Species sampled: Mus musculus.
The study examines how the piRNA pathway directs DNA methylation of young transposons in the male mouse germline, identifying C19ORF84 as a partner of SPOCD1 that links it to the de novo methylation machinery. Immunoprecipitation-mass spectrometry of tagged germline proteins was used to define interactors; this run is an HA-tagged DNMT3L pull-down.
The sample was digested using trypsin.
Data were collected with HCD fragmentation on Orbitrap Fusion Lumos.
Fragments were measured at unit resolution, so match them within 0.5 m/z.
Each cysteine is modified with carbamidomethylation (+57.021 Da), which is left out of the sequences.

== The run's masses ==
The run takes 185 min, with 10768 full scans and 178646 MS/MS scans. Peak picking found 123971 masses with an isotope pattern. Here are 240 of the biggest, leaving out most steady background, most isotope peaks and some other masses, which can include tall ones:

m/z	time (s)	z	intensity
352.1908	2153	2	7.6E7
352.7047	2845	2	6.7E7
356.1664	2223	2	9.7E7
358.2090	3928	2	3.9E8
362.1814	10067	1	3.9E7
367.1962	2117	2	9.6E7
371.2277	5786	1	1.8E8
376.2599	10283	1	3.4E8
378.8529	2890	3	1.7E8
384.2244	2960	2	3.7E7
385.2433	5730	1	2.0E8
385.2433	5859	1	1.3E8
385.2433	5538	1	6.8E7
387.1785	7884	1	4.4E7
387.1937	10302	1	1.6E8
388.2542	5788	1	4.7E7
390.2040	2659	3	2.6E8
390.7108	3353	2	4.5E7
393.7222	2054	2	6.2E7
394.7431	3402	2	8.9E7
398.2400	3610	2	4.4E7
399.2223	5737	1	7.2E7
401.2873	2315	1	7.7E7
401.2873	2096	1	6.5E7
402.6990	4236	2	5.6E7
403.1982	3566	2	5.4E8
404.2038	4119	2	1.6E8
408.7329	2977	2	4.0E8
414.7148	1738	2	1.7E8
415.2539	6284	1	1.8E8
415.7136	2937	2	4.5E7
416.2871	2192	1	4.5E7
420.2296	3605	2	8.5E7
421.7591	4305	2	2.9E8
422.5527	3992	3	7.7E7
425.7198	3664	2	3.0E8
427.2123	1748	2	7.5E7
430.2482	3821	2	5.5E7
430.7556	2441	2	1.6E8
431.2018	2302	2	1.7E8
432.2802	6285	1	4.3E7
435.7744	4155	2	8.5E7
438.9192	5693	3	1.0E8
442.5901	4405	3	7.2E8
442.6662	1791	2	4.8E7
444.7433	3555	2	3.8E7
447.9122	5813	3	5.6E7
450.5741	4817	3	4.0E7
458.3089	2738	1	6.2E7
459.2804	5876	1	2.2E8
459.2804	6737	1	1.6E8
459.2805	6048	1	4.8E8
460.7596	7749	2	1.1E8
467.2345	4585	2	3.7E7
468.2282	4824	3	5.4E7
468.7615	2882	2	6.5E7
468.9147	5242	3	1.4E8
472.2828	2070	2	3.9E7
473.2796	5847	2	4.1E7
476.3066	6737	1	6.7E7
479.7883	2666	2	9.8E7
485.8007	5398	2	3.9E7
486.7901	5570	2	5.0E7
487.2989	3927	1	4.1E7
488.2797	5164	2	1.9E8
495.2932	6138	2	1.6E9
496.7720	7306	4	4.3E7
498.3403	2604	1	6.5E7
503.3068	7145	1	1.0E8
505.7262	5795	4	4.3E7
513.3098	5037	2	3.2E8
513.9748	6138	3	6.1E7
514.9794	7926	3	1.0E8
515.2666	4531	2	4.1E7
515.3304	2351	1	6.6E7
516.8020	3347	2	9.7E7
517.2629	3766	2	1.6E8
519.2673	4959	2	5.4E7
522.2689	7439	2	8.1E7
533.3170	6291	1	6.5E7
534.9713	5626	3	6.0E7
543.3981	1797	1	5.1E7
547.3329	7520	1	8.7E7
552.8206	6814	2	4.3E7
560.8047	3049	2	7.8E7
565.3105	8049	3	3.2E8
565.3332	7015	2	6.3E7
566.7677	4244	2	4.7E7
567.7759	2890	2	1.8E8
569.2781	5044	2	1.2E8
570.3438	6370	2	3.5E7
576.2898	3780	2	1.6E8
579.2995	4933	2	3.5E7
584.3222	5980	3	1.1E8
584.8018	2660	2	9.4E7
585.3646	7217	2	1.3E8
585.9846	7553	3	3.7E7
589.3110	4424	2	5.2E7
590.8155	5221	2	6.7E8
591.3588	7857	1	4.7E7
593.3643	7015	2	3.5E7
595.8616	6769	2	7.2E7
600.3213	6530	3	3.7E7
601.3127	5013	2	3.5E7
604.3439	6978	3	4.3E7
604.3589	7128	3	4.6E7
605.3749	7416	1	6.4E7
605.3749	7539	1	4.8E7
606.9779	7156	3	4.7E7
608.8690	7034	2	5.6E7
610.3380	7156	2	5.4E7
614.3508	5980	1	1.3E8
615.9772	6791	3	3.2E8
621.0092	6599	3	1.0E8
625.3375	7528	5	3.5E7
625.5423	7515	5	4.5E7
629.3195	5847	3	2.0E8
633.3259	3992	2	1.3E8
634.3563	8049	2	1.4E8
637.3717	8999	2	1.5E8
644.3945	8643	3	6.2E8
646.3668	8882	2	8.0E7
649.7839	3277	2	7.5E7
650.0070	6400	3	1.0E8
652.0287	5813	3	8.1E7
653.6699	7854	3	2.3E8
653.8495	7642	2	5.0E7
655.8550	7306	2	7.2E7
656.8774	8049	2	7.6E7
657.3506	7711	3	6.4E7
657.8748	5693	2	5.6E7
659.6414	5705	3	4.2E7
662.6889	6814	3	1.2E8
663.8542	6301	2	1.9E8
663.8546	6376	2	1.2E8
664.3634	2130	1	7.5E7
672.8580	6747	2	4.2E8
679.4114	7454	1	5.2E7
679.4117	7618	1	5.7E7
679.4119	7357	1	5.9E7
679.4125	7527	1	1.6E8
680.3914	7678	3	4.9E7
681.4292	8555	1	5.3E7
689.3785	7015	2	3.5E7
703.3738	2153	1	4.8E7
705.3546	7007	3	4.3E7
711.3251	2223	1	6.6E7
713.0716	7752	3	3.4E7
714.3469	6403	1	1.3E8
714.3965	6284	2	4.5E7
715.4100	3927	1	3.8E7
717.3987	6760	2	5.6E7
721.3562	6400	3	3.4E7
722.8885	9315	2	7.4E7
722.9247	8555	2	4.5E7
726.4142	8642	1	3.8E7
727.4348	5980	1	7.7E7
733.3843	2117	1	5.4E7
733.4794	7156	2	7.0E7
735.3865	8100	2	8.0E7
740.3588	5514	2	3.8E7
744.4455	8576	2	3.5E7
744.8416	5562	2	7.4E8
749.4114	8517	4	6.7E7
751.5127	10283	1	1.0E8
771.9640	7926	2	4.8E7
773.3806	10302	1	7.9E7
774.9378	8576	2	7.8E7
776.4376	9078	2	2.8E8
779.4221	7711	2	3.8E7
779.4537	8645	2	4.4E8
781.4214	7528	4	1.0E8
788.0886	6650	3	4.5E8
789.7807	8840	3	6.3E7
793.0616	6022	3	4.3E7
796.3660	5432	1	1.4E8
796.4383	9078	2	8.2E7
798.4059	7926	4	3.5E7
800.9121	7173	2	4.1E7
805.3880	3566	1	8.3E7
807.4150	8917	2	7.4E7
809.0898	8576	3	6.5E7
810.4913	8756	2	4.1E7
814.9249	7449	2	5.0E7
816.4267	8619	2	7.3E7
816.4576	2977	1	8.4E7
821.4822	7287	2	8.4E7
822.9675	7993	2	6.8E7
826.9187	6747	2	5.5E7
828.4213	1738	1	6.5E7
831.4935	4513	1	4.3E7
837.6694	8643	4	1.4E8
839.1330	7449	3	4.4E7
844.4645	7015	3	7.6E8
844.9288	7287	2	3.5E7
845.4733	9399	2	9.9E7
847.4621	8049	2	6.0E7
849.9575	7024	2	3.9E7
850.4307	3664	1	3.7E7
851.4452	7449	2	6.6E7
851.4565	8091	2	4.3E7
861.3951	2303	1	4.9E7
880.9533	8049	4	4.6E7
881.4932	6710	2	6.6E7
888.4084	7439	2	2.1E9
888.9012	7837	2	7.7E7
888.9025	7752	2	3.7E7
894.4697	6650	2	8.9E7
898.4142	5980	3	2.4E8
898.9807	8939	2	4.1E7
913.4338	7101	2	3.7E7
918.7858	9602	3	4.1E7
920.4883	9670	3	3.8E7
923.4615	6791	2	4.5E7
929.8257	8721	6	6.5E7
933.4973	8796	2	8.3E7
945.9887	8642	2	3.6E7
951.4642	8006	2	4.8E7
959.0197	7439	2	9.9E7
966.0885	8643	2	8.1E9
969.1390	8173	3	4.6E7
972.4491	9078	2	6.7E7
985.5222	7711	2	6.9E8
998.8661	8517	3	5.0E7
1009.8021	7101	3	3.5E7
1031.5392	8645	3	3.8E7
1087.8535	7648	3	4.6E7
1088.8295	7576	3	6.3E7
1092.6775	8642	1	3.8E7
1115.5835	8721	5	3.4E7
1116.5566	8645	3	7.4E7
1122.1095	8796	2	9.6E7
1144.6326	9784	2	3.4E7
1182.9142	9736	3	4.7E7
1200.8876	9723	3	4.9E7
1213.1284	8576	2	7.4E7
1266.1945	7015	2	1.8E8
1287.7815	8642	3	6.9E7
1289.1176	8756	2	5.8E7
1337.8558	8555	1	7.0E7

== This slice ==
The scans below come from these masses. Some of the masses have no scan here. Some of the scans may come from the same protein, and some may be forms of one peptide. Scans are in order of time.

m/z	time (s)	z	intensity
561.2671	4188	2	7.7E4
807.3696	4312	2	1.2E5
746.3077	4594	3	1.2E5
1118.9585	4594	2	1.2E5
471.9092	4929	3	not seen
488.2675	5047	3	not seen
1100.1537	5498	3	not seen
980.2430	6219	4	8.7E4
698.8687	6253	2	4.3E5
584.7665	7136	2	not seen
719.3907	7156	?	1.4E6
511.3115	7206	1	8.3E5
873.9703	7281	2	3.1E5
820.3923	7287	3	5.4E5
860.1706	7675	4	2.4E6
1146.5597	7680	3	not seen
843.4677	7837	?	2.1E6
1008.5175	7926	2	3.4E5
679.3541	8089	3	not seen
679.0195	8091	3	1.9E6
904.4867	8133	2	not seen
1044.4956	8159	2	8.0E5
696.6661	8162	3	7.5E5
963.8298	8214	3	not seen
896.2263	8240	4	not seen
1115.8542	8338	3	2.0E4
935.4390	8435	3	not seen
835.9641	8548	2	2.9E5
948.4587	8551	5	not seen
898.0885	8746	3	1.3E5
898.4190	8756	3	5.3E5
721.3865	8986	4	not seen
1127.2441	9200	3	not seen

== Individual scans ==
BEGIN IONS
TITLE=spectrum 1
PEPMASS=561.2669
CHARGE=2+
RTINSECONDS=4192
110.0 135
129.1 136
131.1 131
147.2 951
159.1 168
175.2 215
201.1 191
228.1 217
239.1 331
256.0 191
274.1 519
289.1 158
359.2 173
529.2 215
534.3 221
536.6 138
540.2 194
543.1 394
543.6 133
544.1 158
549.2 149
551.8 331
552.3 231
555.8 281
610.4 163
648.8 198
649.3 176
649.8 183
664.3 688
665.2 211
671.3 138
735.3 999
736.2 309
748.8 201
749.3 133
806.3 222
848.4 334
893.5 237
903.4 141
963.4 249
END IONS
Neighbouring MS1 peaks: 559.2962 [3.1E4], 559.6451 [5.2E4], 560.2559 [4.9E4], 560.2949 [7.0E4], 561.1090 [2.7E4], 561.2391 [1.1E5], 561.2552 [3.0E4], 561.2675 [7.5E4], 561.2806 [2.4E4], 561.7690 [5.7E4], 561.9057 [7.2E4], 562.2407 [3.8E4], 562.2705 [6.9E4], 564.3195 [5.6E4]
Likeliest peptide: ASDLADM(ox)INR 99%
Protein: DNA ligase 3 (Lig3, P97386)
Interpreted peaks:
| m/z | ion |
|---|---|
| 131.1 | a2 |
| 159.1 | b2 |
| 175.2 | y1 |
| 274.1 | b3 |
| 289.1 | y2 |
| 359.2 | a4 |
| 549.2 | y4 |
| 551.8 | p-H2O^2+ |
| 664.3 | y5 |
| 665.2 | y5 isotope |
| 735.3 | y6 |
| 736.2 | y6 isotope |
| 848.4 | y7 |
| 963.4 | y8 |

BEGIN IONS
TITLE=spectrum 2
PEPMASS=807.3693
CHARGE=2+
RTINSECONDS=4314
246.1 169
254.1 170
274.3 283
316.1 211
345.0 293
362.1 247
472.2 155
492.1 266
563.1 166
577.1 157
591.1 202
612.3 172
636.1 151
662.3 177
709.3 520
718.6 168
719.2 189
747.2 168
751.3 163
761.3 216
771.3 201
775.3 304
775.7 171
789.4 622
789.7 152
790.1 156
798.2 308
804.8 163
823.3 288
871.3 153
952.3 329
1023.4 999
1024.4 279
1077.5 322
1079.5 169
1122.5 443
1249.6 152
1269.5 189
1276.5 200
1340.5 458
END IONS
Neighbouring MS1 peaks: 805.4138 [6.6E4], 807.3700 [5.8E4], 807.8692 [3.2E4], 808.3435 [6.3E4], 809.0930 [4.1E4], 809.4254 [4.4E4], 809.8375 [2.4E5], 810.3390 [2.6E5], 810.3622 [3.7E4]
Likeliest peptide: LCAM(ox)VAENPSYNTK 99%
Protein: DNA ligase 3 (Lig3, P97386)
Interpreted peaks:
| m/z | ion |
|---|---|
| 246.1 | a2 |
| 345.0 | b3 |
| 362.1 | y3 |
| 492.1 | b4 |
| 563.1 | a5 |
| 591.1 | b5 |
| 612.3 | y5 |
| 662.3 | b6 |
| 709.3 | y6 |
| 751.3 | y13^2+ |
| 798.2 | p-H2O^2+ |
| 823.3 | y7 |
| 952.3 | y8 |
| 1023.4 | y9 |
| 1024.4 | y9 isotope |
| 1122.5 | y10 |
| 1269.5 | y11 |
| 1340.5 | y12 |

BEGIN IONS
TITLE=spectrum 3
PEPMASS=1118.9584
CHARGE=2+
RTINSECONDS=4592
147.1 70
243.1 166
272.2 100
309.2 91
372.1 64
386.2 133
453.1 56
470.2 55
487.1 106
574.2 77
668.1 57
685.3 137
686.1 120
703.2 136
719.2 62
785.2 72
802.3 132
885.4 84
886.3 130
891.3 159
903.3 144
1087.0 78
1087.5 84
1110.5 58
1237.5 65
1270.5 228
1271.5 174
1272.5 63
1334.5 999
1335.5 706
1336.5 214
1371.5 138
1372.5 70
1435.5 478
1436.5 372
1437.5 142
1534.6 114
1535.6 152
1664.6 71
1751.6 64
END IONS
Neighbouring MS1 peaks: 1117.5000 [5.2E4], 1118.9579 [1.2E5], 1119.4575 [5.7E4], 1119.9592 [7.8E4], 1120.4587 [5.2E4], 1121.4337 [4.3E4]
Likeliest peptide: NQEDSEVTPSCVGDM(ox)ADNPR 99%
Protein: Septin-9 (Septin9, Q80UG5)
Interpreted peaks:
| m/z | ion |
|---|---|
| 243.1 | b2 |
| 272.2 | y2 |
| 372.1 | b3 |
| 386.2 | y3 |
| 470.2 | b4-NH3 |
| 487.1 | b4 |
| 574.2 | b5 |
| 668.1 | y12^2+ |
| 685.3 | b6-H2O |
| 703.2 | b6 |
| 719.2 | y6 |
| 785.2 | b7-NH3 |
| 802.3 | b7 |
| 885.4 | b8-H2O |
| 886.3 | b8-NH3 |
| 891.3 | y8 |
| 903.3 | b8 |
| 1087.5 | b10 |
| 1237.5 | y11 |
| 1334.5 | y12 |
| 1335.5 | y12 isotope |
| 1435.5 | y13 |
| 1436.5 | y13 isotope |
| 1534.6 | y14 |

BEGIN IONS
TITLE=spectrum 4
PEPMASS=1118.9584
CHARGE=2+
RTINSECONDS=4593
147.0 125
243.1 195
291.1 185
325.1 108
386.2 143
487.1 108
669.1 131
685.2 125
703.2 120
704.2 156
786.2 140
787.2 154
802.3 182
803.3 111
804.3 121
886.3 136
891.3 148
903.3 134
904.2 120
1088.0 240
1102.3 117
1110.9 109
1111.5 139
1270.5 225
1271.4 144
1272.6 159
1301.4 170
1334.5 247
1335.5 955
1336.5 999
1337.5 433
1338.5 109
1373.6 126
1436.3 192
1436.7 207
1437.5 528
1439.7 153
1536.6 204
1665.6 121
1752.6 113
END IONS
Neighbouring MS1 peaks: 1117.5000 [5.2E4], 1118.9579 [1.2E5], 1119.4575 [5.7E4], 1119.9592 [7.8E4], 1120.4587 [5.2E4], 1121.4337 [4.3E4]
Same precursor as scan 3 and at about the same time. The peaks in common include that scan's b2, b4, b6, b7, b8, y3, y8 and y12.
Likeliest peptide: NQEDSEVTPSCVGDM(ox)ADNPR 90%
Protein: Septin-9 (Septin9, Q80UG5)
Interpreted peaks:
| m/z | ion |
|---|---|
| 243.1 | b2 |
| 386.2 | y3 |
| 487.1 | b4 |
| 685.2 | b6-H2O |
| 703.2 | b6 |
| 802.3 | b7 |
| 803.3 | b7 isotope |
| 886.3 | b8-NH3 |
| 891.3 | y8 |
| 903.3 | b8 |
| 1334.5 | y12 |
| 1665.6 | b15 |

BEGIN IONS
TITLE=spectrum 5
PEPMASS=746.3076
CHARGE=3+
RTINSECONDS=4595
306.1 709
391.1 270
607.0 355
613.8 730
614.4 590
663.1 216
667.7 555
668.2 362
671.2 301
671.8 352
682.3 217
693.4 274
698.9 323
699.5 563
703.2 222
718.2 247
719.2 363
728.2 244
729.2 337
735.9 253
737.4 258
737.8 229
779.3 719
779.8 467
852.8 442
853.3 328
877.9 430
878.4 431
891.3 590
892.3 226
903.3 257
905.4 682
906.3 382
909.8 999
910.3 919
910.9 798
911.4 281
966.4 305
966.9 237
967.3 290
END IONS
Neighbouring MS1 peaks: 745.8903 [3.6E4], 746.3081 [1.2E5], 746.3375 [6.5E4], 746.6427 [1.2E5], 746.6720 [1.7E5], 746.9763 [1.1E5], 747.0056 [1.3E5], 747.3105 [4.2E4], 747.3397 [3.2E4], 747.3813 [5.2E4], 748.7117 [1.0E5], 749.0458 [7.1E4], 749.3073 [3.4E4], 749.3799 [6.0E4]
Same neutral mass as scan 3, at another charge and at about the same time. Shared peaks include that scan's b6, b8, y6, y8 and y12^2+.
Likeliest peptide: NQEDSEVTPSCVGDM(ox)ADNPR 90%
Protein: Septin-9 (Septin9, Q80UG5)
Interpreted peaks:
| m/z | ion |
|---|---|
| 667.7 | y12^2+ |
| 693.4 | b13-H2O^2+ |
| 703.2 | b6 |
| 718.2 | y13^2+ |
| 719.2 | y6 |
| 891.3 | y8 |
| 892.3 | y8 isotope |
| 903.3 | b8 |

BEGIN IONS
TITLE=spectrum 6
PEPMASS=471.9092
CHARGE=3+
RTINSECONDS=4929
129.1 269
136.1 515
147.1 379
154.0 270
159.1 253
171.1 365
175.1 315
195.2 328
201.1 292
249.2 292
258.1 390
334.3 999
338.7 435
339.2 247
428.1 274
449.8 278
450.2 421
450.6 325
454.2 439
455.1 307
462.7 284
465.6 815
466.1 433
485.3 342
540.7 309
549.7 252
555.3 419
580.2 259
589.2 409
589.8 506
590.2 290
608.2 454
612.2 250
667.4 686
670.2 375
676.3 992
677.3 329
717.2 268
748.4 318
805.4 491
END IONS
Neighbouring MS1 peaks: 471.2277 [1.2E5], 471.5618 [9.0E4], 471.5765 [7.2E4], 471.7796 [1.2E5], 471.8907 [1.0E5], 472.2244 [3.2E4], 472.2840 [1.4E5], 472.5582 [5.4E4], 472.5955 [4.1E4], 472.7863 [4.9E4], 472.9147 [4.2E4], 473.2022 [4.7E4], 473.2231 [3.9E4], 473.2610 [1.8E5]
Likeliest peptide: none found

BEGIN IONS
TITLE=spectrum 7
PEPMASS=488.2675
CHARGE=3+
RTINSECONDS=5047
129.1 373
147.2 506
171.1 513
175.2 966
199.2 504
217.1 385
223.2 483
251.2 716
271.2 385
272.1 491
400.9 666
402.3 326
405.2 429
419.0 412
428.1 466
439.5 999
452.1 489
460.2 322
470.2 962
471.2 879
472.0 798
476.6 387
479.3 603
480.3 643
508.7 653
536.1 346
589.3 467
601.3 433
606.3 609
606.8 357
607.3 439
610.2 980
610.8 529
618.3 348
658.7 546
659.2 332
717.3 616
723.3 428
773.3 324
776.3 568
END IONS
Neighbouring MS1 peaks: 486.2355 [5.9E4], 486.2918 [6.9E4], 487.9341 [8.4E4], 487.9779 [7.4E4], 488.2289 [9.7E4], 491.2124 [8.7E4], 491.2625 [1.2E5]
Likeliest peptide: no peptide assigned

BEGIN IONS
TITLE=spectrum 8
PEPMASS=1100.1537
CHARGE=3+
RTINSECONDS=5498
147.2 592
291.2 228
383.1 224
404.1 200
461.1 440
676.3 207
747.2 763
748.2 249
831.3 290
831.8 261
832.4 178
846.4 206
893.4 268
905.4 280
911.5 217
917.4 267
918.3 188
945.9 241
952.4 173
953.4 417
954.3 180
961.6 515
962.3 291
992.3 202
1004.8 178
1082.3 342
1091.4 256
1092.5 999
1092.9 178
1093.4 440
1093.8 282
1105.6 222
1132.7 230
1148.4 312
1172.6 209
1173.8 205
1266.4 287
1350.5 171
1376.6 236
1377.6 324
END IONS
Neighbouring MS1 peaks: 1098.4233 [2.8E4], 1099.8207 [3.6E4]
Likeliest peptide: DKADFAVVAGDEASPTTGGSSGENEGTAGSAGPCK isolated at M+1 90%
Protein: DNA ligase 3 (Lig3, P97386)
Interpreted peaks:
| m/z | ion |
|---|---|
| 147.2 | y1 |
| 404.1 | y3 |
| 461.1 | y4 |
| 676.3 | y7 |
| 747.2 | y8 or b7 |
| 831.3 | y9-NH3 |
| 846.4 | b8 |
| 905.4 | y10 |
| 917.4 | b9 |
| 918.3 | b9 isotope |
| 952.4 | y21-H2O^2+ |
| 961.6 | y21^2+ |
| 1004.8 | y22^2+ |
| 1093.8 | p-H2O^3+ |
| 1132.7 | b24^2+ |
| 1148.4 | y12 |
| 1376.6 | b14 |

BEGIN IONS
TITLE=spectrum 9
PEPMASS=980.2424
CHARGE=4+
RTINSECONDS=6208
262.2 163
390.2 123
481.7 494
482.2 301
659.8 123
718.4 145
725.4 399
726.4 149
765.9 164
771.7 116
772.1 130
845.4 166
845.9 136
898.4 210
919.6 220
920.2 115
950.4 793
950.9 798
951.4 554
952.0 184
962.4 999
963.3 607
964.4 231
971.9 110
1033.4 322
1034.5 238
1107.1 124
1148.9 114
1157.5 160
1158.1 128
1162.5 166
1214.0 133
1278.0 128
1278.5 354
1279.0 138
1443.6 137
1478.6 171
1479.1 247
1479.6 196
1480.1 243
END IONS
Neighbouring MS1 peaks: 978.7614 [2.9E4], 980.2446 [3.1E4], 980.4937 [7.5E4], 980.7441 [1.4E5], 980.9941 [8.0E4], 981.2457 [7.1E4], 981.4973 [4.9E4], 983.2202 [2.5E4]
Likeliest peptide: RVEIQVPKPAEAPNCPLPSQTLENSEAPM(ox)SQLQSR 90%
Protein: Septin-9 (Septin9, Q80UG5)
Interpreted peaks:
| m/z | ion |
|---|---|
| 262.2 | y2 |
| 390.2 | y3 |
| 481.7 | y8^2+ |
| 659.8 | b12^2+ |
| 718.4 | y6 |
| 725.4 | b6 |
| 726.4 | b6 isotope |
| 765.9 | b14^2+ or b21-H2O^3+ |
| 771.7 | b21^3+ |
| 845.4 | b15^2+ |
| 919.6 | b25^3+ |
| 950.9 | b17^2+ |
| 962.4 | y8 |
| 963.3 | y8 isotope |
| 1033.4 | y9 |
| 1034.5 | y9 isotope |
| 1107.1 | b20^2+ |
| 1157.5 | b21^2+ |
| 1162.5 | y10 |
| 1278.5 | b23^2+ |
| 1443.6 | b26^2+ |
| 1479.1 | b27^2+ |

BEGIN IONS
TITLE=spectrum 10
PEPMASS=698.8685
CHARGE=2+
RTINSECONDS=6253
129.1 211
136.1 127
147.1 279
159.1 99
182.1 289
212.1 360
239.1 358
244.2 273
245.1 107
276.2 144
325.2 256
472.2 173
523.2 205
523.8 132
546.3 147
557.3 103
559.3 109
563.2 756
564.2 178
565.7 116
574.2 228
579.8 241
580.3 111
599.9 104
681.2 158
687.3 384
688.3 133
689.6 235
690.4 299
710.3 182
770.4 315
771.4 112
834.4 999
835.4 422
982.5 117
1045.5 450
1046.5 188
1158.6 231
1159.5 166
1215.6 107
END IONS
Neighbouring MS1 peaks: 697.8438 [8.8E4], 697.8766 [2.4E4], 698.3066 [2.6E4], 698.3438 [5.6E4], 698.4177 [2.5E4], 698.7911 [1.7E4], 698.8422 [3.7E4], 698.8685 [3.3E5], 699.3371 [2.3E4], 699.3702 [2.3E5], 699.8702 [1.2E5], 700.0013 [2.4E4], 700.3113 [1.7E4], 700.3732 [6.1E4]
Likeliest peptide: FKGQILM(ox)PNIGY 99%
Protein: Large ribosomal subunit protein eL32 (Rpl32, P62911) (or a close relative)
Interpreted peaks:
| m/z | ion |
|---|---|
| 136.1 | Imm-Y |
| 182.1 | y1 |
| 239.1 | y2 |
| 276.2 | b2 |
| 523.2 | b9^2+ |
| 546.3 | a5 |
| 557.3 | b5-NH3 |
| 563.2 | y5 |
| 564.2 | y5 isotope |
| 574.2 | b5 |
| 579.8 | b10^2+ |
| 687.3 | b6 |
| 688.3 | b6 isotope |
| 689.6 | p-H2O^2+ |
| 710.3 | y6 |
| 834.4 | b7 |
| 835.4 | b7 isotope |
| 1045.5 | b9 |
| 1046.5 | b9 isotope |
| 1158.6 | b10 |
| 1159.5 | b10 isotope |
| 1215.6 | b11 |

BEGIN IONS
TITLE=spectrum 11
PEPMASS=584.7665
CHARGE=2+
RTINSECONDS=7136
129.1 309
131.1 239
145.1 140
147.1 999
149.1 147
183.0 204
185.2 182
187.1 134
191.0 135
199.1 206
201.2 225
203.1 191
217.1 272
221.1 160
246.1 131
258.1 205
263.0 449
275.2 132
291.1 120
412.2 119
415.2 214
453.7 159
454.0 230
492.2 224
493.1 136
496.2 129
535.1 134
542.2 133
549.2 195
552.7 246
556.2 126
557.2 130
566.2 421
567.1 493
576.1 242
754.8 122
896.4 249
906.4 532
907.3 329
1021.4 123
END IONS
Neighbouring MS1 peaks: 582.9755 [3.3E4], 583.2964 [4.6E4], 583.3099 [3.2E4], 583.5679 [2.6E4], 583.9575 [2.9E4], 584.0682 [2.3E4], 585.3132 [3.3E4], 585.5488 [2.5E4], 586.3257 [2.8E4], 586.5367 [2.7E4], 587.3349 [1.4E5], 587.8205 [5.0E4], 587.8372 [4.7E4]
Likeliest peptide: M(ox)DPAWHPWL 98%
Protein: Transformation/transcription domain-associated protein (Trrap, A0A1D5RLL4)
Interpreted peaks:
| m/z | ion |
|---|---|
| 263.0 | b2 |
| 415.2 | y3 |
| 454.0 | y7^2+ |
| 576.1 | p-H2O^2+ |
| 906.4 | y7 |
| 907.3 | y7 isotope |
| 1021.4 | y8 |

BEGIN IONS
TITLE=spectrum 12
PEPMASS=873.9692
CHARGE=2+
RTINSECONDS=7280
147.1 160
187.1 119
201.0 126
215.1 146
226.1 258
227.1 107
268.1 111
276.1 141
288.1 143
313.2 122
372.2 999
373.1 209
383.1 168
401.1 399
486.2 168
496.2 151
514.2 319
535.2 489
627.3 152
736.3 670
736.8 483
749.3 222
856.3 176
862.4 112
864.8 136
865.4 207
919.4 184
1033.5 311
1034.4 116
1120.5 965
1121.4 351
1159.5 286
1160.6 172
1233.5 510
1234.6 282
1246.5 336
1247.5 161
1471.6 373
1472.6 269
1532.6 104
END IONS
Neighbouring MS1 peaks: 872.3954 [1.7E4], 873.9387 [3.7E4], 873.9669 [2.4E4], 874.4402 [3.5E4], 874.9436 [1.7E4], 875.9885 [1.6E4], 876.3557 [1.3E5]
Likeliest peptide: ITADLLSNGIDVYPQK 99%
Protein: Septin-9 (Septin9, Q80UG5)
Interpreted peaks:
| m/z | ion |
|---|---|
| 147.1 | y1 |
| 187.1 | a2 |
| 215.1 | b2 |
| 268.1 | b3-H2O |
| 372.2 | y3 |
| 383.1 | b4-H2O |
| 401.1 | b4 |
| 486.2 | a5 |
| 496.2 | b5-H2O |
| 514.2 | b5 |
| 535.2 | y4 |
| 627.3 | b6 |
| 749.3 | y6 |
| 862.4 | y7 |
| 864.8 | p-H2O^2+ |
| 919.4 | y8 |
| 1033.5 | y9 |
| 1034.4 | y9 isotope |
| 1120.5 | y10 |
| 1121.4 | y10 isotope |
| 1233.5 | y11 |
| 1234.6 | y11 isotope |
| 1532.6 | y14 |

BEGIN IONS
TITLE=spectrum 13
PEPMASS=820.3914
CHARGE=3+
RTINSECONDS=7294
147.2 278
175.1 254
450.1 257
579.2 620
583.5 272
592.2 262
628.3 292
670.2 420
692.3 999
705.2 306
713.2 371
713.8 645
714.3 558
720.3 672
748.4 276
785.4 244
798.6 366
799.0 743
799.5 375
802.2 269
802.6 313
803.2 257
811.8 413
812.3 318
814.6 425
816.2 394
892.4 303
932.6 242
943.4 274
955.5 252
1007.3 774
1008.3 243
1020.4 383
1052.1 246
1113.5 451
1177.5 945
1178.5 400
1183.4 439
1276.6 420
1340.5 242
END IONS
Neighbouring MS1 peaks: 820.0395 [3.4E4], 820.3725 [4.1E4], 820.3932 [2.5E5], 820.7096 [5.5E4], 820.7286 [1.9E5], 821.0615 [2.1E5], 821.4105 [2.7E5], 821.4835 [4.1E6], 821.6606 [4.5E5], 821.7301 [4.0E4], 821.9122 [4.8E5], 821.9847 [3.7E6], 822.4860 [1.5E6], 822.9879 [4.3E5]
Likeliest peptide: NEKAPM(ox)EFGYVGIDSILEQM(ox)R 99%
Protein: Septin-9 (Septin9, Q80UG5)
Interpreted peaks:
| m/z | ion |
|---|---|
| 175.1 | y1 |
| 450.1 | y3 |
| 579.2 | y4 |
| 583.5 | b10-H2O^2+ or b10-NH3^2+ |
| 592.2 | b10^2+ |
| 670.2 | b12^2+ |
| 692.3 | y5 |
| 720.3 | y12^2+ |
| 814.6 | p-H2O^3+ |
| 816.2 | b7 |
| 892.4 | y7 |
| 1007.3 | y8 |
| 1008.3 | y8 isotope |
| 1020.4 | b9 |
| 1177.5 | y10 |
| 1178.5 | y10 isotope |
| 1183.4 | b10 |
| 1276.6 | y11 |

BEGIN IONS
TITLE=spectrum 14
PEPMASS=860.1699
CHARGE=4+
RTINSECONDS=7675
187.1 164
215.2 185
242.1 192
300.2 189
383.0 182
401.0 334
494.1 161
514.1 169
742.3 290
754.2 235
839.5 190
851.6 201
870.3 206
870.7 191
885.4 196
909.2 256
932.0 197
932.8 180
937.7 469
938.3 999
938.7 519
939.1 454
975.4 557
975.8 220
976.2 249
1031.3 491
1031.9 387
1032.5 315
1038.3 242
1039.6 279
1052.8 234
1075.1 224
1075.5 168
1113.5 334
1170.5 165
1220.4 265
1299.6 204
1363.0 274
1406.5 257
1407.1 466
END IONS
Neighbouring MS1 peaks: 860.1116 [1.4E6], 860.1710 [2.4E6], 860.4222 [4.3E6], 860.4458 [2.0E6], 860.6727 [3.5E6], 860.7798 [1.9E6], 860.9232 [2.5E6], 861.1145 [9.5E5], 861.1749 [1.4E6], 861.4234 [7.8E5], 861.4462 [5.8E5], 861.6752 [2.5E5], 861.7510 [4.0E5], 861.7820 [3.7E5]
Compared with scan 12, this peptide measures about 1690.73 Da heavier. The peaks in common include that scan's b2, b4 and b5.
Likeliest peptide: ITADLLSN(deam)GIDVYPQKEFDEDAEDRLVNEK 55%; ITADLLSNGIDVYPQ(deam)KEFDEDAEDRLVNEK 10%; ITADLLSNGIDVYPQKEFDEDAEDRLVN(deam)EK 10%
Protein: Septin-9 (Septin9, Q80UG5), if the peptide is right
Interpreted peaks for the first candidate:
| m/z | ion |
|---|---|
| 187.1 | a2 |
| 215.2 | b2 |
| 401.0 | b4 |
| 514.1 | b5 |
| 851.6 | y21^3+ |
| 870.7 | y22^3+ |
| 937.7 | y24^3+ |
| 975.4 | y25^3+ |
| 1031.3 | y17^2+ |
| 1075.5 | y28^3+ |
| 1113.5 | y18^2+ |
| 1170.5 | y10-H2O |
| 1220.4 | y20^2+ |
| 1299.6 | y11-H2O |
| 1363.0 | y23^2+ |
| 1406.5 | y24^2+ |

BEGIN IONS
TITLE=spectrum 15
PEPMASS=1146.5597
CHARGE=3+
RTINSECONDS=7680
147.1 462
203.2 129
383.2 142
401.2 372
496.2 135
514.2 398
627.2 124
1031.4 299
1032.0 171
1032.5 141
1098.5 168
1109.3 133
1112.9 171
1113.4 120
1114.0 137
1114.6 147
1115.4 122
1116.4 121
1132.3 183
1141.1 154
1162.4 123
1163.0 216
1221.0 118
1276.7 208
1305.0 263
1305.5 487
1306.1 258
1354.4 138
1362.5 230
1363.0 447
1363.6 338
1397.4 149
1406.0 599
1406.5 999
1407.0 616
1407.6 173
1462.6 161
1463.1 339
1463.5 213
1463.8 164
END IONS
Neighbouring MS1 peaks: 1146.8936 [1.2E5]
Against scan 12, the neutral mass is about 1690.73 Da heavier. Recurring here: that scan's b4, b5, b6 and y1.
Likeliest peptide: ITADLLSN(deam)GIDVYPQKEFDEDAEDRLVNEK 65%
Protein: Septin-9 (Septin9, Q80UG5), if the peptide is right
Interpreted peaks:
| m/z | ion |
|---|---|
| 147.1 | y1 |
| 383.2 | b4-H2O |
| 401.2 | b4 |
| 496.2 | b5-H2O |
| 514.2 | b5 |
| 627.2 | b6 |
| 1031.4 | y17^2+ |
| 1112.9 | y18^2+ |
| 1114.6 | b11 |
| 1115.4 | b11 isotope |
| 1163.0 | y19^2+ |
| 1276.7 | y21^2+ |
| 1305.5 | y22^2+ |
| 1363.0 | y23^2+ |
| 1406.5 | y24^2+ |
| 1463.1 | y25^2+ |

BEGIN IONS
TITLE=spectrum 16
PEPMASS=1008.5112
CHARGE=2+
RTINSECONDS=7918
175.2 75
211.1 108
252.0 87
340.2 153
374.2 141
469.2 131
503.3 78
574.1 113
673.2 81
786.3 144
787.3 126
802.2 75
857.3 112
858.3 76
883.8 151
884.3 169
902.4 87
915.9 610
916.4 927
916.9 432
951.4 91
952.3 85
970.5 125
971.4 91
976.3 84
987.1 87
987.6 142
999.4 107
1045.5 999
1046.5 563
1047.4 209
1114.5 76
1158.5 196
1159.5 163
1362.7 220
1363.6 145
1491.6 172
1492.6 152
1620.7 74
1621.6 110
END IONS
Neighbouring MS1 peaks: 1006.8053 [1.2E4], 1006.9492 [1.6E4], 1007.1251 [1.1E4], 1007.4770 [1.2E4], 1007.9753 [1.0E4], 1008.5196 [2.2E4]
Likeliest peptide: IAPLEEGM(ox)LPFN(deam)LAEAQR 85%
Protein: Electrogenic aspartate/glutamate antiporter SLC25A13, mitochondrial (Slc25a13, Q9QXX4)
Interpreted peaks:
| m/z | ion |
|---|---|
| 175.2 | y1 |
| 374.2 | y3 |
| 503.3 | y4 |
| 574.1 | y5 |
| 802.2 | y7 |
| 857.3 | b8 |
| 858.3 | b8 isotope |
| 916.4 | y16^2+ |
| 970.5 | b9 |
| 971.4 | b9 isotope |
| 999.4 | p-H2O^2+ |
| 1046.5 | y9 |
| 1047.4 | y9 isotope |
| 1363.6 | y12 |
| 1492.6 | y13 |
| 1621.6 | y14 |

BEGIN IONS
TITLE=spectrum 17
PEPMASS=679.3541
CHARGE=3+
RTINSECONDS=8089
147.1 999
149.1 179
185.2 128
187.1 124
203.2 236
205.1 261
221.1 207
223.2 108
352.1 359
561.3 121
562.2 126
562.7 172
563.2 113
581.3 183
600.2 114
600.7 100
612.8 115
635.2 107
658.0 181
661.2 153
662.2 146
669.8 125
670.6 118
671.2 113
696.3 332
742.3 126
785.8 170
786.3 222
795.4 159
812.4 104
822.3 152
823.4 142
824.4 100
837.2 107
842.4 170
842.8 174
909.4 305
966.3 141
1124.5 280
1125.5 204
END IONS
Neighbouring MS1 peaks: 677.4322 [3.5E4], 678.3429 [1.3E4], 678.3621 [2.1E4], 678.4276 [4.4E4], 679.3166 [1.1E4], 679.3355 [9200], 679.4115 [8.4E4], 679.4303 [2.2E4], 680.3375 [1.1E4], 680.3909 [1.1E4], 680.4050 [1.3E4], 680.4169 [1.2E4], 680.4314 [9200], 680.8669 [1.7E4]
Likeliest peptide: M(ox)GFLSFLVSQNVDGLHVR isolated at M+1 99%
Protein: NAD-dependent protein deacylase sirtuin-6 (Sirt6, P59941)
Interpreted peaks:
| m/z | ion |
|---|---|
| 187.1 | b2-H2O |
| 205.1 | b2 |
| 352.1 | b3 |
| 562.7 | y10^2+ |
| 581.3 | y5 |
| 612.8 | y11^2+ |
| 696.3 | y6 |
| 742.3 | y13^2+ |
| 786.3 | y14^2+ |
| 795.4 | y7 |
| 812.4 | b7 |
| 842.8 | y15^2+ |
| 909.4 | y8 |
| 1124.5 | y10 |
| 1125.5 | y10 isotope |

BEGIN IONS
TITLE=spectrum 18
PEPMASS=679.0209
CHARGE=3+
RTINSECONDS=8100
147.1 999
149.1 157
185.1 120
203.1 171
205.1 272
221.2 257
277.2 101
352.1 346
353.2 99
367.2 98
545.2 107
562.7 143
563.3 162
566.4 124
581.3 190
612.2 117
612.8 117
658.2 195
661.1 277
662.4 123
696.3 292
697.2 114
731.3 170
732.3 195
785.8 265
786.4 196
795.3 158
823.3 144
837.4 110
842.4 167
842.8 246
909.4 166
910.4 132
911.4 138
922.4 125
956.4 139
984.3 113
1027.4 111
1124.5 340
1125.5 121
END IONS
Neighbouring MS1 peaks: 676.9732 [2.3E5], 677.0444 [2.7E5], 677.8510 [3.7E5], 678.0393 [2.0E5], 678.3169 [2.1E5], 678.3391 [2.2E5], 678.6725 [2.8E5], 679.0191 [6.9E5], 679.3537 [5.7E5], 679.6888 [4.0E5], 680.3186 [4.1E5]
Likeliest peptide: M(ox)GFLSFLVSQNVDGLHVR 99%
Protein: NAD-dependent protein deacylase sirtuin-6 (Sirt6, P59941)
Interpreted peaks:
| m/z | ion |
|---|---|
| 205.1 | b2 |
| 352.1 | b3 |
| 353.2 | b3 isotope |
| 562.7 | y10^2+ |
| 581.3 | y5 |
| 696.3 | y6 |
| 697.2 | y6 isotope |
| 785.8 | y14^2+ |
| 795.3 | y7 |
| 842.8 | y15^2+ |
| 909.4 | y8 |
| 911.4 | b8 |
| 922.4 | b17-NH3^2+ or b17-H2O^2+ |
| 1124.5 | y10 |
| 1125.5 | y10 isotope |

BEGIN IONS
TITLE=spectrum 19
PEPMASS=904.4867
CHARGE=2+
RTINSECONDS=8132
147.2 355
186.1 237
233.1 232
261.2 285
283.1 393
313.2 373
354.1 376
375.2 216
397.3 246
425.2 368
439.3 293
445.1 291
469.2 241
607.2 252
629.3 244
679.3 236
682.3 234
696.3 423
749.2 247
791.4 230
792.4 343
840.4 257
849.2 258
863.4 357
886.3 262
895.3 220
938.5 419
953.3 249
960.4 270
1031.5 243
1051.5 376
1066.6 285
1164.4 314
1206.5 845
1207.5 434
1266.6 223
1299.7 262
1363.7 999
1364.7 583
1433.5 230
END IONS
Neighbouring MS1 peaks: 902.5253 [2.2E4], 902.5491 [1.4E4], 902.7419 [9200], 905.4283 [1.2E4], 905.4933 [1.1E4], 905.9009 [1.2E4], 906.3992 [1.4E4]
Likeliest peptide: ATSANPSQLFGTLM(ox)ILK 90%
Protein: Transformation/transcription domain-associated protein (Trrap, A0A1D5RLL4)
Interpreted peaks:
| m/z | ion |
|---|---|
| 147.2 | y1 |
| 445.1 | b5 |
| 629.3 | b7 |
| 682.3 | y12^2+ |
| 791.4 | y7 |
| 895.3 | p-H2O^2+ |
| 938.5 | y8 |
| 1051.5 | y9 |
| 1266.6 | y11 |
| 1363.7 | y12 |
| 1364.7 | y12 isotope |

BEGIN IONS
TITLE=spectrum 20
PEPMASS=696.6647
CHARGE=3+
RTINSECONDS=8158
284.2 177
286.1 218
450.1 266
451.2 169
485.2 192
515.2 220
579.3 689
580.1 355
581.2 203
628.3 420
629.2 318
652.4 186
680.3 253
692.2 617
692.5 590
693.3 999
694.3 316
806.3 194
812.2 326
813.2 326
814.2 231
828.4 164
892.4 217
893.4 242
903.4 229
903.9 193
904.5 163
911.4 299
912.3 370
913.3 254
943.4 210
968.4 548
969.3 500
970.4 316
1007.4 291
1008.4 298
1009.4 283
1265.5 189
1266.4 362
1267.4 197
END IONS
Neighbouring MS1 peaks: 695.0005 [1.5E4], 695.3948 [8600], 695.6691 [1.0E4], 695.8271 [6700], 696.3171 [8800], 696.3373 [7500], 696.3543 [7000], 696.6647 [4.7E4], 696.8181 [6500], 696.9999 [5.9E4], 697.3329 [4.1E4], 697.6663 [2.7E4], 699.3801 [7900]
Against scan 13, this peptide measures about 371.18 Da lighter. Recurring here: that scan's y3, y4, y5, y7 and y8. Shifted by that mass: that scan's b10 to 812.2 (b7 here).
Likeliest peptide: APM(ox)EFGYVGIDSILEQM(ox)R 99%
Protein: Septin-9 (Septin9, Q80UG5)
Interpreted peaks:
| m/z | ion |
|---|---|
| 450.1 | y3 |
| 485.2 | b9^2+ |
| 579.3 | y4 |
| 692.2 | y5 |
| 812.2 | b7 |
| 892.4 | y7 |
| 911.4 | b8 |
| 968.4 | b9 |
| 1007.4 | y8 |
| 1265.5 | b12-H2O |

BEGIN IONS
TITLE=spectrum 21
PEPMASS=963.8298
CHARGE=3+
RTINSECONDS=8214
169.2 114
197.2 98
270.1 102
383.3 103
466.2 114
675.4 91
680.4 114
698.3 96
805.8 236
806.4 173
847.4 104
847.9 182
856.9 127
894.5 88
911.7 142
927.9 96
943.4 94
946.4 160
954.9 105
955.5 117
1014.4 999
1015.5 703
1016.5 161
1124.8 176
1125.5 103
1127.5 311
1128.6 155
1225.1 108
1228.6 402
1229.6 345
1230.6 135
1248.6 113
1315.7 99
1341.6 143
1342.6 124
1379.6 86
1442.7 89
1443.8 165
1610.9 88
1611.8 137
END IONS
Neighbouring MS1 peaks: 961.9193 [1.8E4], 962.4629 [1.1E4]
Likeliest peptide: EQLLQSNPVLEAFGNAKTVRNDNSSR isolated at M+2 50%; IEPVGIQRSYKPEHAGLASHNLCGQK 5%
Protein: Unconventional myosin-Ib (Myo1b, P46735), if the peptide is right
Interpreted peaks for the first candidate:
| m/z | ion |
|---|---|
| 466.2 | b4-H2O |
| 675.4 | y6-NH3 |
| 847.4 | b23^3+ or b16-H2O^2+ |
| 856.9 | b16^2+ |
| 911.7 | b17-H2O^2+ |
| 1315.7 | y24^2+ |
| 1379.6 | y25^2+ |

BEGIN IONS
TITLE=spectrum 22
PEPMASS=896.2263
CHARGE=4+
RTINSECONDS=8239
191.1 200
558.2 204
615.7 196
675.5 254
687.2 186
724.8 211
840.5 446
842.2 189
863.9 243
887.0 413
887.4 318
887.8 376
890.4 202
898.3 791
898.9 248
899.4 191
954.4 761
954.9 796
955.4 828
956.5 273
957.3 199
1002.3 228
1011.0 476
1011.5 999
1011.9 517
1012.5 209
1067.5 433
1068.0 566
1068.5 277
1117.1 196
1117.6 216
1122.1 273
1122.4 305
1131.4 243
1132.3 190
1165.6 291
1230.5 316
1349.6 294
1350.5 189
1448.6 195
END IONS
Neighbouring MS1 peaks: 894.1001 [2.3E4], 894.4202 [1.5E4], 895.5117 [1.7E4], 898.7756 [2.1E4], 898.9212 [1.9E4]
Likeliest peptide: AFPGGQSM(ox)ILDSEVLLIDNNTGKPLPFGTLGVHK 90%
Protein: DNA ligase 3 (Lig3, P97386)
Interpreted peaks:
| m/z | ion |
|---|---|
| 191.1 | a2 |
| 558.2 | b6 |
| 724.8 | b14^2+ |
| 840.5 | y16^2+ or y8-H2O |
| 887.4 | b9-H2O or y25-H2O^3+ |
| 898.3 | y17^2+ |
| 954.9 | y18^2+ |
| 955.4 | y9 |
| 956.5 | y9 isotope |
| 1011.5 | y19^2+ |
| 1068.0 | y20^2+ |
| 1117.6 | y21^2+ |
| 1122.1 | y32^3+ |
| 1165.6 | y11 |
| 1349.6 | b13 |
| 1448.6 | b14 |

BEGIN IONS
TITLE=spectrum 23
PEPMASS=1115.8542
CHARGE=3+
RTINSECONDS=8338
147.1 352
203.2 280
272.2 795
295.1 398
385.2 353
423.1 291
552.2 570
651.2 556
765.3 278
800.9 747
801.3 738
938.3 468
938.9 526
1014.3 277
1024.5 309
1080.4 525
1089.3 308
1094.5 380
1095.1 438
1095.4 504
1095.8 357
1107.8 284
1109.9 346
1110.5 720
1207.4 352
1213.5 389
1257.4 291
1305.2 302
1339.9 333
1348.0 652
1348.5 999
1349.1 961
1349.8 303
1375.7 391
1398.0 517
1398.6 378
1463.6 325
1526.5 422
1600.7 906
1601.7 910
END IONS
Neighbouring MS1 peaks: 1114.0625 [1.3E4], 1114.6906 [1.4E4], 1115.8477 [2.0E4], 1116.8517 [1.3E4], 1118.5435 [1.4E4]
Likeliest peptide: M(ox)M(ox)QEVSENFENVTSSPQYSTFLEHIIPR 90%
Protein: Transformation/transcription domain-associated protein (Trrap, A0A1D5RLL4)
Interpreted peaks:
| m/z | ion |
|---|---|
| 203.2 | b3-H2O^2+ |
| 272.2 | y2 |
| 295.1 | b2 |
| 385.2 | y3 |
| 423.1 | b3 |
| 552.2 | b4 |
| 651.2 | b5 |
| 800.9 | y13^2+ |
| 938.9 | y16^2+ |
| 1024.5 | y8 |
| 1257.4 | b10 |
| 1348.5 | y23^2+ |
| 1375.7 | y11 |
| 1398.0 | y24^2+ |
| 1526.5 | y26^2+ |
| 1600.7 | y13 |
| 1601.7 | y13 isotope |

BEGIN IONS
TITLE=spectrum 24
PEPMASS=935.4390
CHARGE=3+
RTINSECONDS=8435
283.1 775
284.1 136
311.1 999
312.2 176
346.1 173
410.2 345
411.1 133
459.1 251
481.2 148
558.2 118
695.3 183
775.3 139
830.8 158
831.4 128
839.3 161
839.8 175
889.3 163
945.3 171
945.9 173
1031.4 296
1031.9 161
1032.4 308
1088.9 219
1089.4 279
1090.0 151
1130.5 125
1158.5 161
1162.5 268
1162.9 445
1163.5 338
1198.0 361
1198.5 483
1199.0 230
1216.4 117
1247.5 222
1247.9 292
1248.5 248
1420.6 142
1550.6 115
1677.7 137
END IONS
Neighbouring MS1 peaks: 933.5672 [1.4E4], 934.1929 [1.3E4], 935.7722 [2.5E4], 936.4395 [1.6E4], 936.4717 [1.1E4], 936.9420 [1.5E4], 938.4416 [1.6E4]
Likeliest peptide: YFVAFDGDLVQEFDM(ox)GSATHVLGNR 99%
Protein: DNA ligase 3 (Lig3, P97386)
Interpreted peaks:
| m/z | ion |
|---|---|
| 283.1 | a2 |
| 311.1 | b2 |
| 346.1 | y3 |
| 410.2 | b3 |
| 411.1 | b3 isotope |
| 459.1 | y4 |
| 481.2 | b4 |
| 558.2 | y5 |
| 695.3 | y6 |
| 775.3 | y14^2+ or y21^3+ |
| 830.8 | y15-NH3^2+ or y15-H2O^2+ |
| 839.8 | y15^2+ |
| 945.9 | y17^2+ |
| 1031.4 | y19^2+ |
| 1089.4 | y20^2+ |
| 1158.5 | y11 |
| 1162.9 | y21^2+ |
| 1198.5 | y22^2+ |
| 1247.9 | y23^2+ |
| 1420.6 | y13 |
| 1677.7 | y15 |

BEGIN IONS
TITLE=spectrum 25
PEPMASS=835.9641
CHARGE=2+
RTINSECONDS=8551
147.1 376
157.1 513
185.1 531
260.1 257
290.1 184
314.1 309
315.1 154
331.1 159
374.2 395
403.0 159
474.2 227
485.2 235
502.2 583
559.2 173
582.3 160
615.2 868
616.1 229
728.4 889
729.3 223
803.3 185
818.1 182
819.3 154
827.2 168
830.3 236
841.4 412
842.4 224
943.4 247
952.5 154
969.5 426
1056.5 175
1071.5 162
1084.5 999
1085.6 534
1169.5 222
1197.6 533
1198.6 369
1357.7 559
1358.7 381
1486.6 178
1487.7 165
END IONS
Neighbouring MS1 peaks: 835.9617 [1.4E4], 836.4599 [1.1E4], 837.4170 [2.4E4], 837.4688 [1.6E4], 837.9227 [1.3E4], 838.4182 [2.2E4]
Likeliest peptide: ALECLDQLLLQNIK 99%
Protein: Condensin-2 complex subunit D3 (Ncapd3, Q6ZQK0)
Interpreted peaks:
| m/z | ion |
|---|---|
| 147.1 | y1 |
| 157.1 | a2 |
| 185.1 | b2 |
| 260.1 | y2 |
| 314.1 | b3 |
| 374.2 | y3 |
| 474.2 | b4 |
| 485.2 | y4-NH3 or y8^2+ |
| 502.2 | y4 |
| 559.2 | a5 |
| 615.2 | y5 |
| 616.1 | y5 isotope |
| 728.4 | y6 |
| 729.3 | y6 isotope |
| 827.2 | p-H2O^2+ |
| 830.3 | b7 |
| 841.4 | y7 |
| 842.4 | y7 isotope |
| 943.4 | b8 |
| 952.5 | y8-NH3 |
| 969.5 | y8 |
| 1056.5 | b9 |
| 1084.5 | y9 |
| 1085.6 | y9 isotope |
| 1169.5 | b10 |
| 1197.6 | y10 |
| 1198.6 | y10 isotope |
| 1357.7 | y11 |
| 1358.7 | y11 isotope |
| 1486.6 | y12 |
| 1487.7 | y12 isotope |

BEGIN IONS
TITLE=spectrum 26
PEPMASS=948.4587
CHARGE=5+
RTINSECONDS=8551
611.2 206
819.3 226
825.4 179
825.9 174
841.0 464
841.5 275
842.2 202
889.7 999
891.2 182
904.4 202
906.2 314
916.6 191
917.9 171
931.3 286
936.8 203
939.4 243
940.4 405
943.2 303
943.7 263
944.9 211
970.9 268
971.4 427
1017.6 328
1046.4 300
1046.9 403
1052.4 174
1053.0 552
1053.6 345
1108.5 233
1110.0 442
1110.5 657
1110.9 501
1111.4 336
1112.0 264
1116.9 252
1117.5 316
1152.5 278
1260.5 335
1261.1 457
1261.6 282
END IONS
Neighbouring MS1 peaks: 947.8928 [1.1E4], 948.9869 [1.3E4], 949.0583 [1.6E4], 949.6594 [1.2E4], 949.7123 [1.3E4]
Likeliest peptide: RIEVEQALAHPYLEQYYDPSDEPIAEAPFKFDM(ox)ELDDLPK 90%
Protein: Mitogen-activated protein kinase 1 (Mapk1, P63085)
Interpreted peaks:
| m/z | ion |
|---|---|
| 825.4 | b14^2+ |
| 841.0 | y22^3+ |
| 841.5 | y14^2+ |
| 889.7 | b15^2+ |
| 906.2 | y15^2+ |
| 939.4 | b8 |
| 944.9 | p-H2O^5+ |
| 1110.0 | b18^2+ |
| 1261.1 | y22^2+ |

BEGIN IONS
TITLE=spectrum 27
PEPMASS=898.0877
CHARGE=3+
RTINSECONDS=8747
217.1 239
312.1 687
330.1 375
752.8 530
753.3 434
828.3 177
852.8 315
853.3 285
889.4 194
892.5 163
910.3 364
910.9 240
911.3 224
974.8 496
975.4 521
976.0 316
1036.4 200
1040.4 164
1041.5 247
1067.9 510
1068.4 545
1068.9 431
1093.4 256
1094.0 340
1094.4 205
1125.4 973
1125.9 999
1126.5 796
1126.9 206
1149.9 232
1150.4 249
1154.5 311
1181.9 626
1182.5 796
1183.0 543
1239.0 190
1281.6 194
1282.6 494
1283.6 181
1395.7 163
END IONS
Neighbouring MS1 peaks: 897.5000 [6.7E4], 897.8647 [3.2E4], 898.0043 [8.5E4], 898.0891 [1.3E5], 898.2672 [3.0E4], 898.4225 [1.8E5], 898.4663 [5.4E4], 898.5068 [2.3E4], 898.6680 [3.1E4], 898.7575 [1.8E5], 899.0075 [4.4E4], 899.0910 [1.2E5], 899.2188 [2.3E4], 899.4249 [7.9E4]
Likeliest peptide: DTILDWEDSLPDRDLM(ox)LADEASR 90%
Protein: NAD-dependent protein deacylase sirtuin-6 (Sirt6, P59941)
Interpreted peaks:
| m/z | ion |
|---|---|
| 217.1 | b2 |
| 312.1 | b3-H2O |
| 330.1 | b3 |
| 752.8 | y13^2+ |
| 852.8 | y15^2+ |
| 910.3 | y16^2+ |
| 975.4 | y17^2+ |
| 1068.4 | y18^2+ |
| 1125.9 | y19^2+ |
| 1182.5 | y20^2+ |
| 1239.0 | y21^2+ |

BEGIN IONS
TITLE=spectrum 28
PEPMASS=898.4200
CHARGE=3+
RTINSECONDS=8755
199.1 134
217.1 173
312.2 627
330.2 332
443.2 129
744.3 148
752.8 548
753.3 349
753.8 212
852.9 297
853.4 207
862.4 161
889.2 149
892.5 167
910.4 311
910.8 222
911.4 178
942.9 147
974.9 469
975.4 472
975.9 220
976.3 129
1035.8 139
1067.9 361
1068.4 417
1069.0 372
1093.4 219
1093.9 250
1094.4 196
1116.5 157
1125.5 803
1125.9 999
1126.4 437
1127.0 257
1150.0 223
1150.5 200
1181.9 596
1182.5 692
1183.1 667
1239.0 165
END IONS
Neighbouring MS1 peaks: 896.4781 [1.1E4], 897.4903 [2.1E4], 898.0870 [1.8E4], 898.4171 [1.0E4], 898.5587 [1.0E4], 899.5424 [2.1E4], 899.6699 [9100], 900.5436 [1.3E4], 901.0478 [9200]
Likeliest peptide: DTILDWEDSLPDRDLM(ox)LADEASR isolated at M+1 75%; DTILDWEDSLP(ox)DRDLMLADEASR isolated at M+1 10%
Protein: NAD-dependent protein deacylase sirtuin-6 (Sirt6, P59941)
Interpreted peaks for the first candidate:
| m/z | ion |
|---|---|
| 199.1 | b2-H2O |
| 217.1 | b2 |
| 312.2 | b3-H2O |
| 330.2 | b3 |
| 443.2 | b4 |
| 752.8 | y13^2+ |
| 852.9 | y15^2+ |
| 910.4 | y16^2+ |
| 975.4 | y17^2+ |
| 1068.4 | y18^2+ |
| 1116.5 | b19^2+ or y19-H2O^2+ |
| 1125.9 | y19^2+ |
| 1182.5 | y20^2+ |
| 1239.0 | y21^2+ |

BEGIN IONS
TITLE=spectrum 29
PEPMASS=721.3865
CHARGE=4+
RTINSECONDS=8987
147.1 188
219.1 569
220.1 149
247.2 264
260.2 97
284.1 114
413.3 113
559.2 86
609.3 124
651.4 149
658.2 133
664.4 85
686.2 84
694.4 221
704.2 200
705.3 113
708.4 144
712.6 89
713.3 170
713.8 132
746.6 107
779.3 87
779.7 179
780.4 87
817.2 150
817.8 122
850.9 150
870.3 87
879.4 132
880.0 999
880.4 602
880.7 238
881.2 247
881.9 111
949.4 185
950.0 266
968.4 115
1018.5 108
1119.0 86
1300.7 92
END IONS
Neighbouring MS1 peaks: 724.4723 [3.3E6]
Likeliest peptide: FVSTLVDSHPDIASLGEFCLAHLLLK 90%
Protein: Condensin-2 complex subunit D3 (Ncapd3, Q6ZQK0)
Interpreted peaks:
| m/z | ion |
|---|---|
| 147.1 | y1 |
| 219.1 | a2 |
| 247.2 | b2 |
| 260.2 | y2 |
| 694.4 | y6 |
| 779.3 | y21^3+ |
| 880.0 | y24^3+ |
| 968.4 | b9-H2O |
| 1119.0 | y20^2+ |
| 1300.7 | y11 |

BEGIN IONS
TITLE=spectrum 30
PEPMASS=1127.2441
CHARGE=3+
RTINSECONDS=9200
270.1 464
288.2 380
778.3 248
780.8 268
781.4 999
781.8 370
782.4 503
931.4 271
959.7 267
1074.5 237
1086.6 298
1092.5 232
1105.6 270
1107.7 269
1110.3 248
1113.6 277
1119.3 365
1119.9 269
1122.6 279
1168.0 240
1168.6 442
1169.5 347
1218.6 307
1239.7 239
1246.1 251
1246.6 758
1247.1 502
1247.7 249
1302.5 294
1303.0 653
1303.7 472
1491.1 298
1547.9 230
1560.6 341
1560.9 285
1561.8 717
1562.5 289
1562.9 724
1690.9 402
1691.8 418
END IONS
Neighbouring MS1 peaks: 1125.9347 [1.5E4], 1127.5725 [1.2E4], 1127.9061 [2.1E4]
Likeliest peptide: SSLLDNM(ox)IGVGDM(ox)VLLEPLNEETFIDNLKK 90%
Protein: Unconventional myosin-Ib (Myo1b, P46735)
Interpreted peaks:
| m/z | ion |
|---|---|
| 270.1 | b3-H2O |
| 288.2 | b3 |
| 1086.6 | b11-NH3 |
| 1092.5 | y29-H2O^3+ |
| 1107.7 | y9 |
| 1168.0 | y20^2+ |
| 1218.6 | b12 |
| 1246.1 | y22^2+ |
| 1302.5 | y23^2+ |
| 1560.6 | y13 |
| 1690.9 | b16 |
| 1691.8 | b16 isotope |

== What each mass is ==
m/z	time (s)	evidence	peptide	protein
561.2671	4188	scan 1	ASDLADM(ox)INR	Lig3
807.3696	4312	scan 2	LCAM(ox)VAENPSYNTK	Lig3
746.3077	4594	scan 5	NQEDSEVTPSCVGDM(ox)ADNPR	Septin9
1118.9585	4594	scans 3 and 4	NQEDSEVTPSCVGDM(ox)ADNPR	Septin9
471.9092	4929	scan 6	unknown	-
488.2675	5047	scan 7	unknown	-
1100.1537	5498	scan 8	DKADFAVVAGDEASPTTGGSSGENEGTAGSAGPCK isolated at M+1	Lig3
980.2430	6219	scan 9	RVEIQVPKPAEAPNCPLPSQTLENSEAPM(ox)SQLQSR	Septin9
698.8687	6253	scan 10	FKGQILM(ox)PNIGY	Rpl32 (or a close relative)
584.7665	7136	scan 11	M(ox)DPAWHPWL	Trrap
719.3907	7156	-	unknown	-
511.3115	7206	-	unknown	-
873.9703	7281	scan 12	ITADLLSNGIDVYPQK	Septin9
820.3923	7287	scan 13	NEKAPM(ox)EFGYVGIDSILEQM(ox)R	Septin9
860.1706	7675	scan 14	ITADLLSN(deam)GIDVYPQKEFDEDAEDRLVNEK (uncertain)	Septin9, if the peptide is right
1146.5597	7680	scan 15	ITADLLSN(deam)GIDVYPQKEFDEDAEDRLVNEK (uncertain)	Septin9, if the peptide is right
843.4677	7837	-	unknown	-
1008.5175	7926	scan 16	IAPLEEGM(ox)LPFN(deam)LAEAQR	Slc25a13
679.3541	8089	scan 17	M(ox)GFLSFLVSQNVDGLHVR isolated at M+1	Sirt6
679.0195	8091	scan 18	M(ox)GFLSFLVSQNVDGLHVR	Sirt6
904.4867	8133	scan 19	ATSANPSQLFGTLM(ox)ILK	Trrap
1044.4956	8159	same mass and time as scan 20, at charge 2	APM(ox)EFGYVGIDSILEQM(ox)R	Septin9
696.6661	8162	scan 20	APM(ox)EFGYVGIDSILEQM(ox)R	Septin9
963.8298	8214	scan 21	EQLLQSNPVLEAFGNAKTVRNDNSSR isolated at M+2 (uncertain)	Myo1b, if the peptide is right
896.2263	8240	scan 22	AFPGGQSM(ox)ILDSEVLLIDNNTGKPLPFGTLGVHK	Lig3
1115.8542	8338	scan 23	M(ox)M(ox)QEVSENFENVTSSPQYSTFLEHIIPR	Trrap
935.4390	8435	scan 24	YFVAFDGDLVQEFDM(ox)GSATHVLGNR	Lig3
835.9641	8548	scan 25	ALECLDQLLLQNIK	Ncapd3
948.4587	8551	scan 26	RIEVEQALAHPYLEQYYDPSDEPIAEAPFKFDM(ox)ELDDLPK	Mapk1
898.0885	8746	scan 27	DTILDWEDSLPDRDLM(ox)LADEASR	Sirt6
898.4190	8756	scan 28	DTILDWEDSLPDRDLM(ox)LADEASR isolated at M+1 (site uncertain)	Sirt6
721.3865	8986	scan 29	FVSTLVDSHPDIASLGEFCLAHLLLK	Ncapd3
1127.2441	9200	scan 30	SSLLDNM(ox)IGVGDM(ox)VLLEPLNEETFIDNLKK	Myo1b

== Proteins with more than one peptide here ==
- Scans 1, 2, 8, 22 and 24: 5 peptides of DNA ligase 3 (Lig3, P97386). These scans cover residues 271-284, 553-586, 644-653, 839-873 and 964-988 of its 1015 residues.
- Scans 3, 4, 5, 9, 12, 13 and 20: 5 peptides of Septin-9 (Septin9, Q80UG5). These scans cover residues 188-222, 236-255, 267-287 and 459-474 of its 583 residues. Scans 14 and 15 may belong here too.
- Scans 11, 19 and 23: 3 peptides of Transformation/transcription domain-associated protein (Trrap, A0A1D5RLL4). These scans cover residues 41-68, 2259-2275 and 3851-3859 of its 3859 residues.
- Scans 17, 18, 27 and 28: 2 peptides of NAD-dependent protein deacylase sirtuin-6 (Sirt6, P59941). These scans cover residues 104-121 and 183-205 of its 334 residues.
- Scans 25 and 29: 2 peptides of Condensin-2 complex subunit D3 (Ncapd3, Q6ZQK0). These scans cover residues 634-647 and 1016-1041 of its 1506 residues.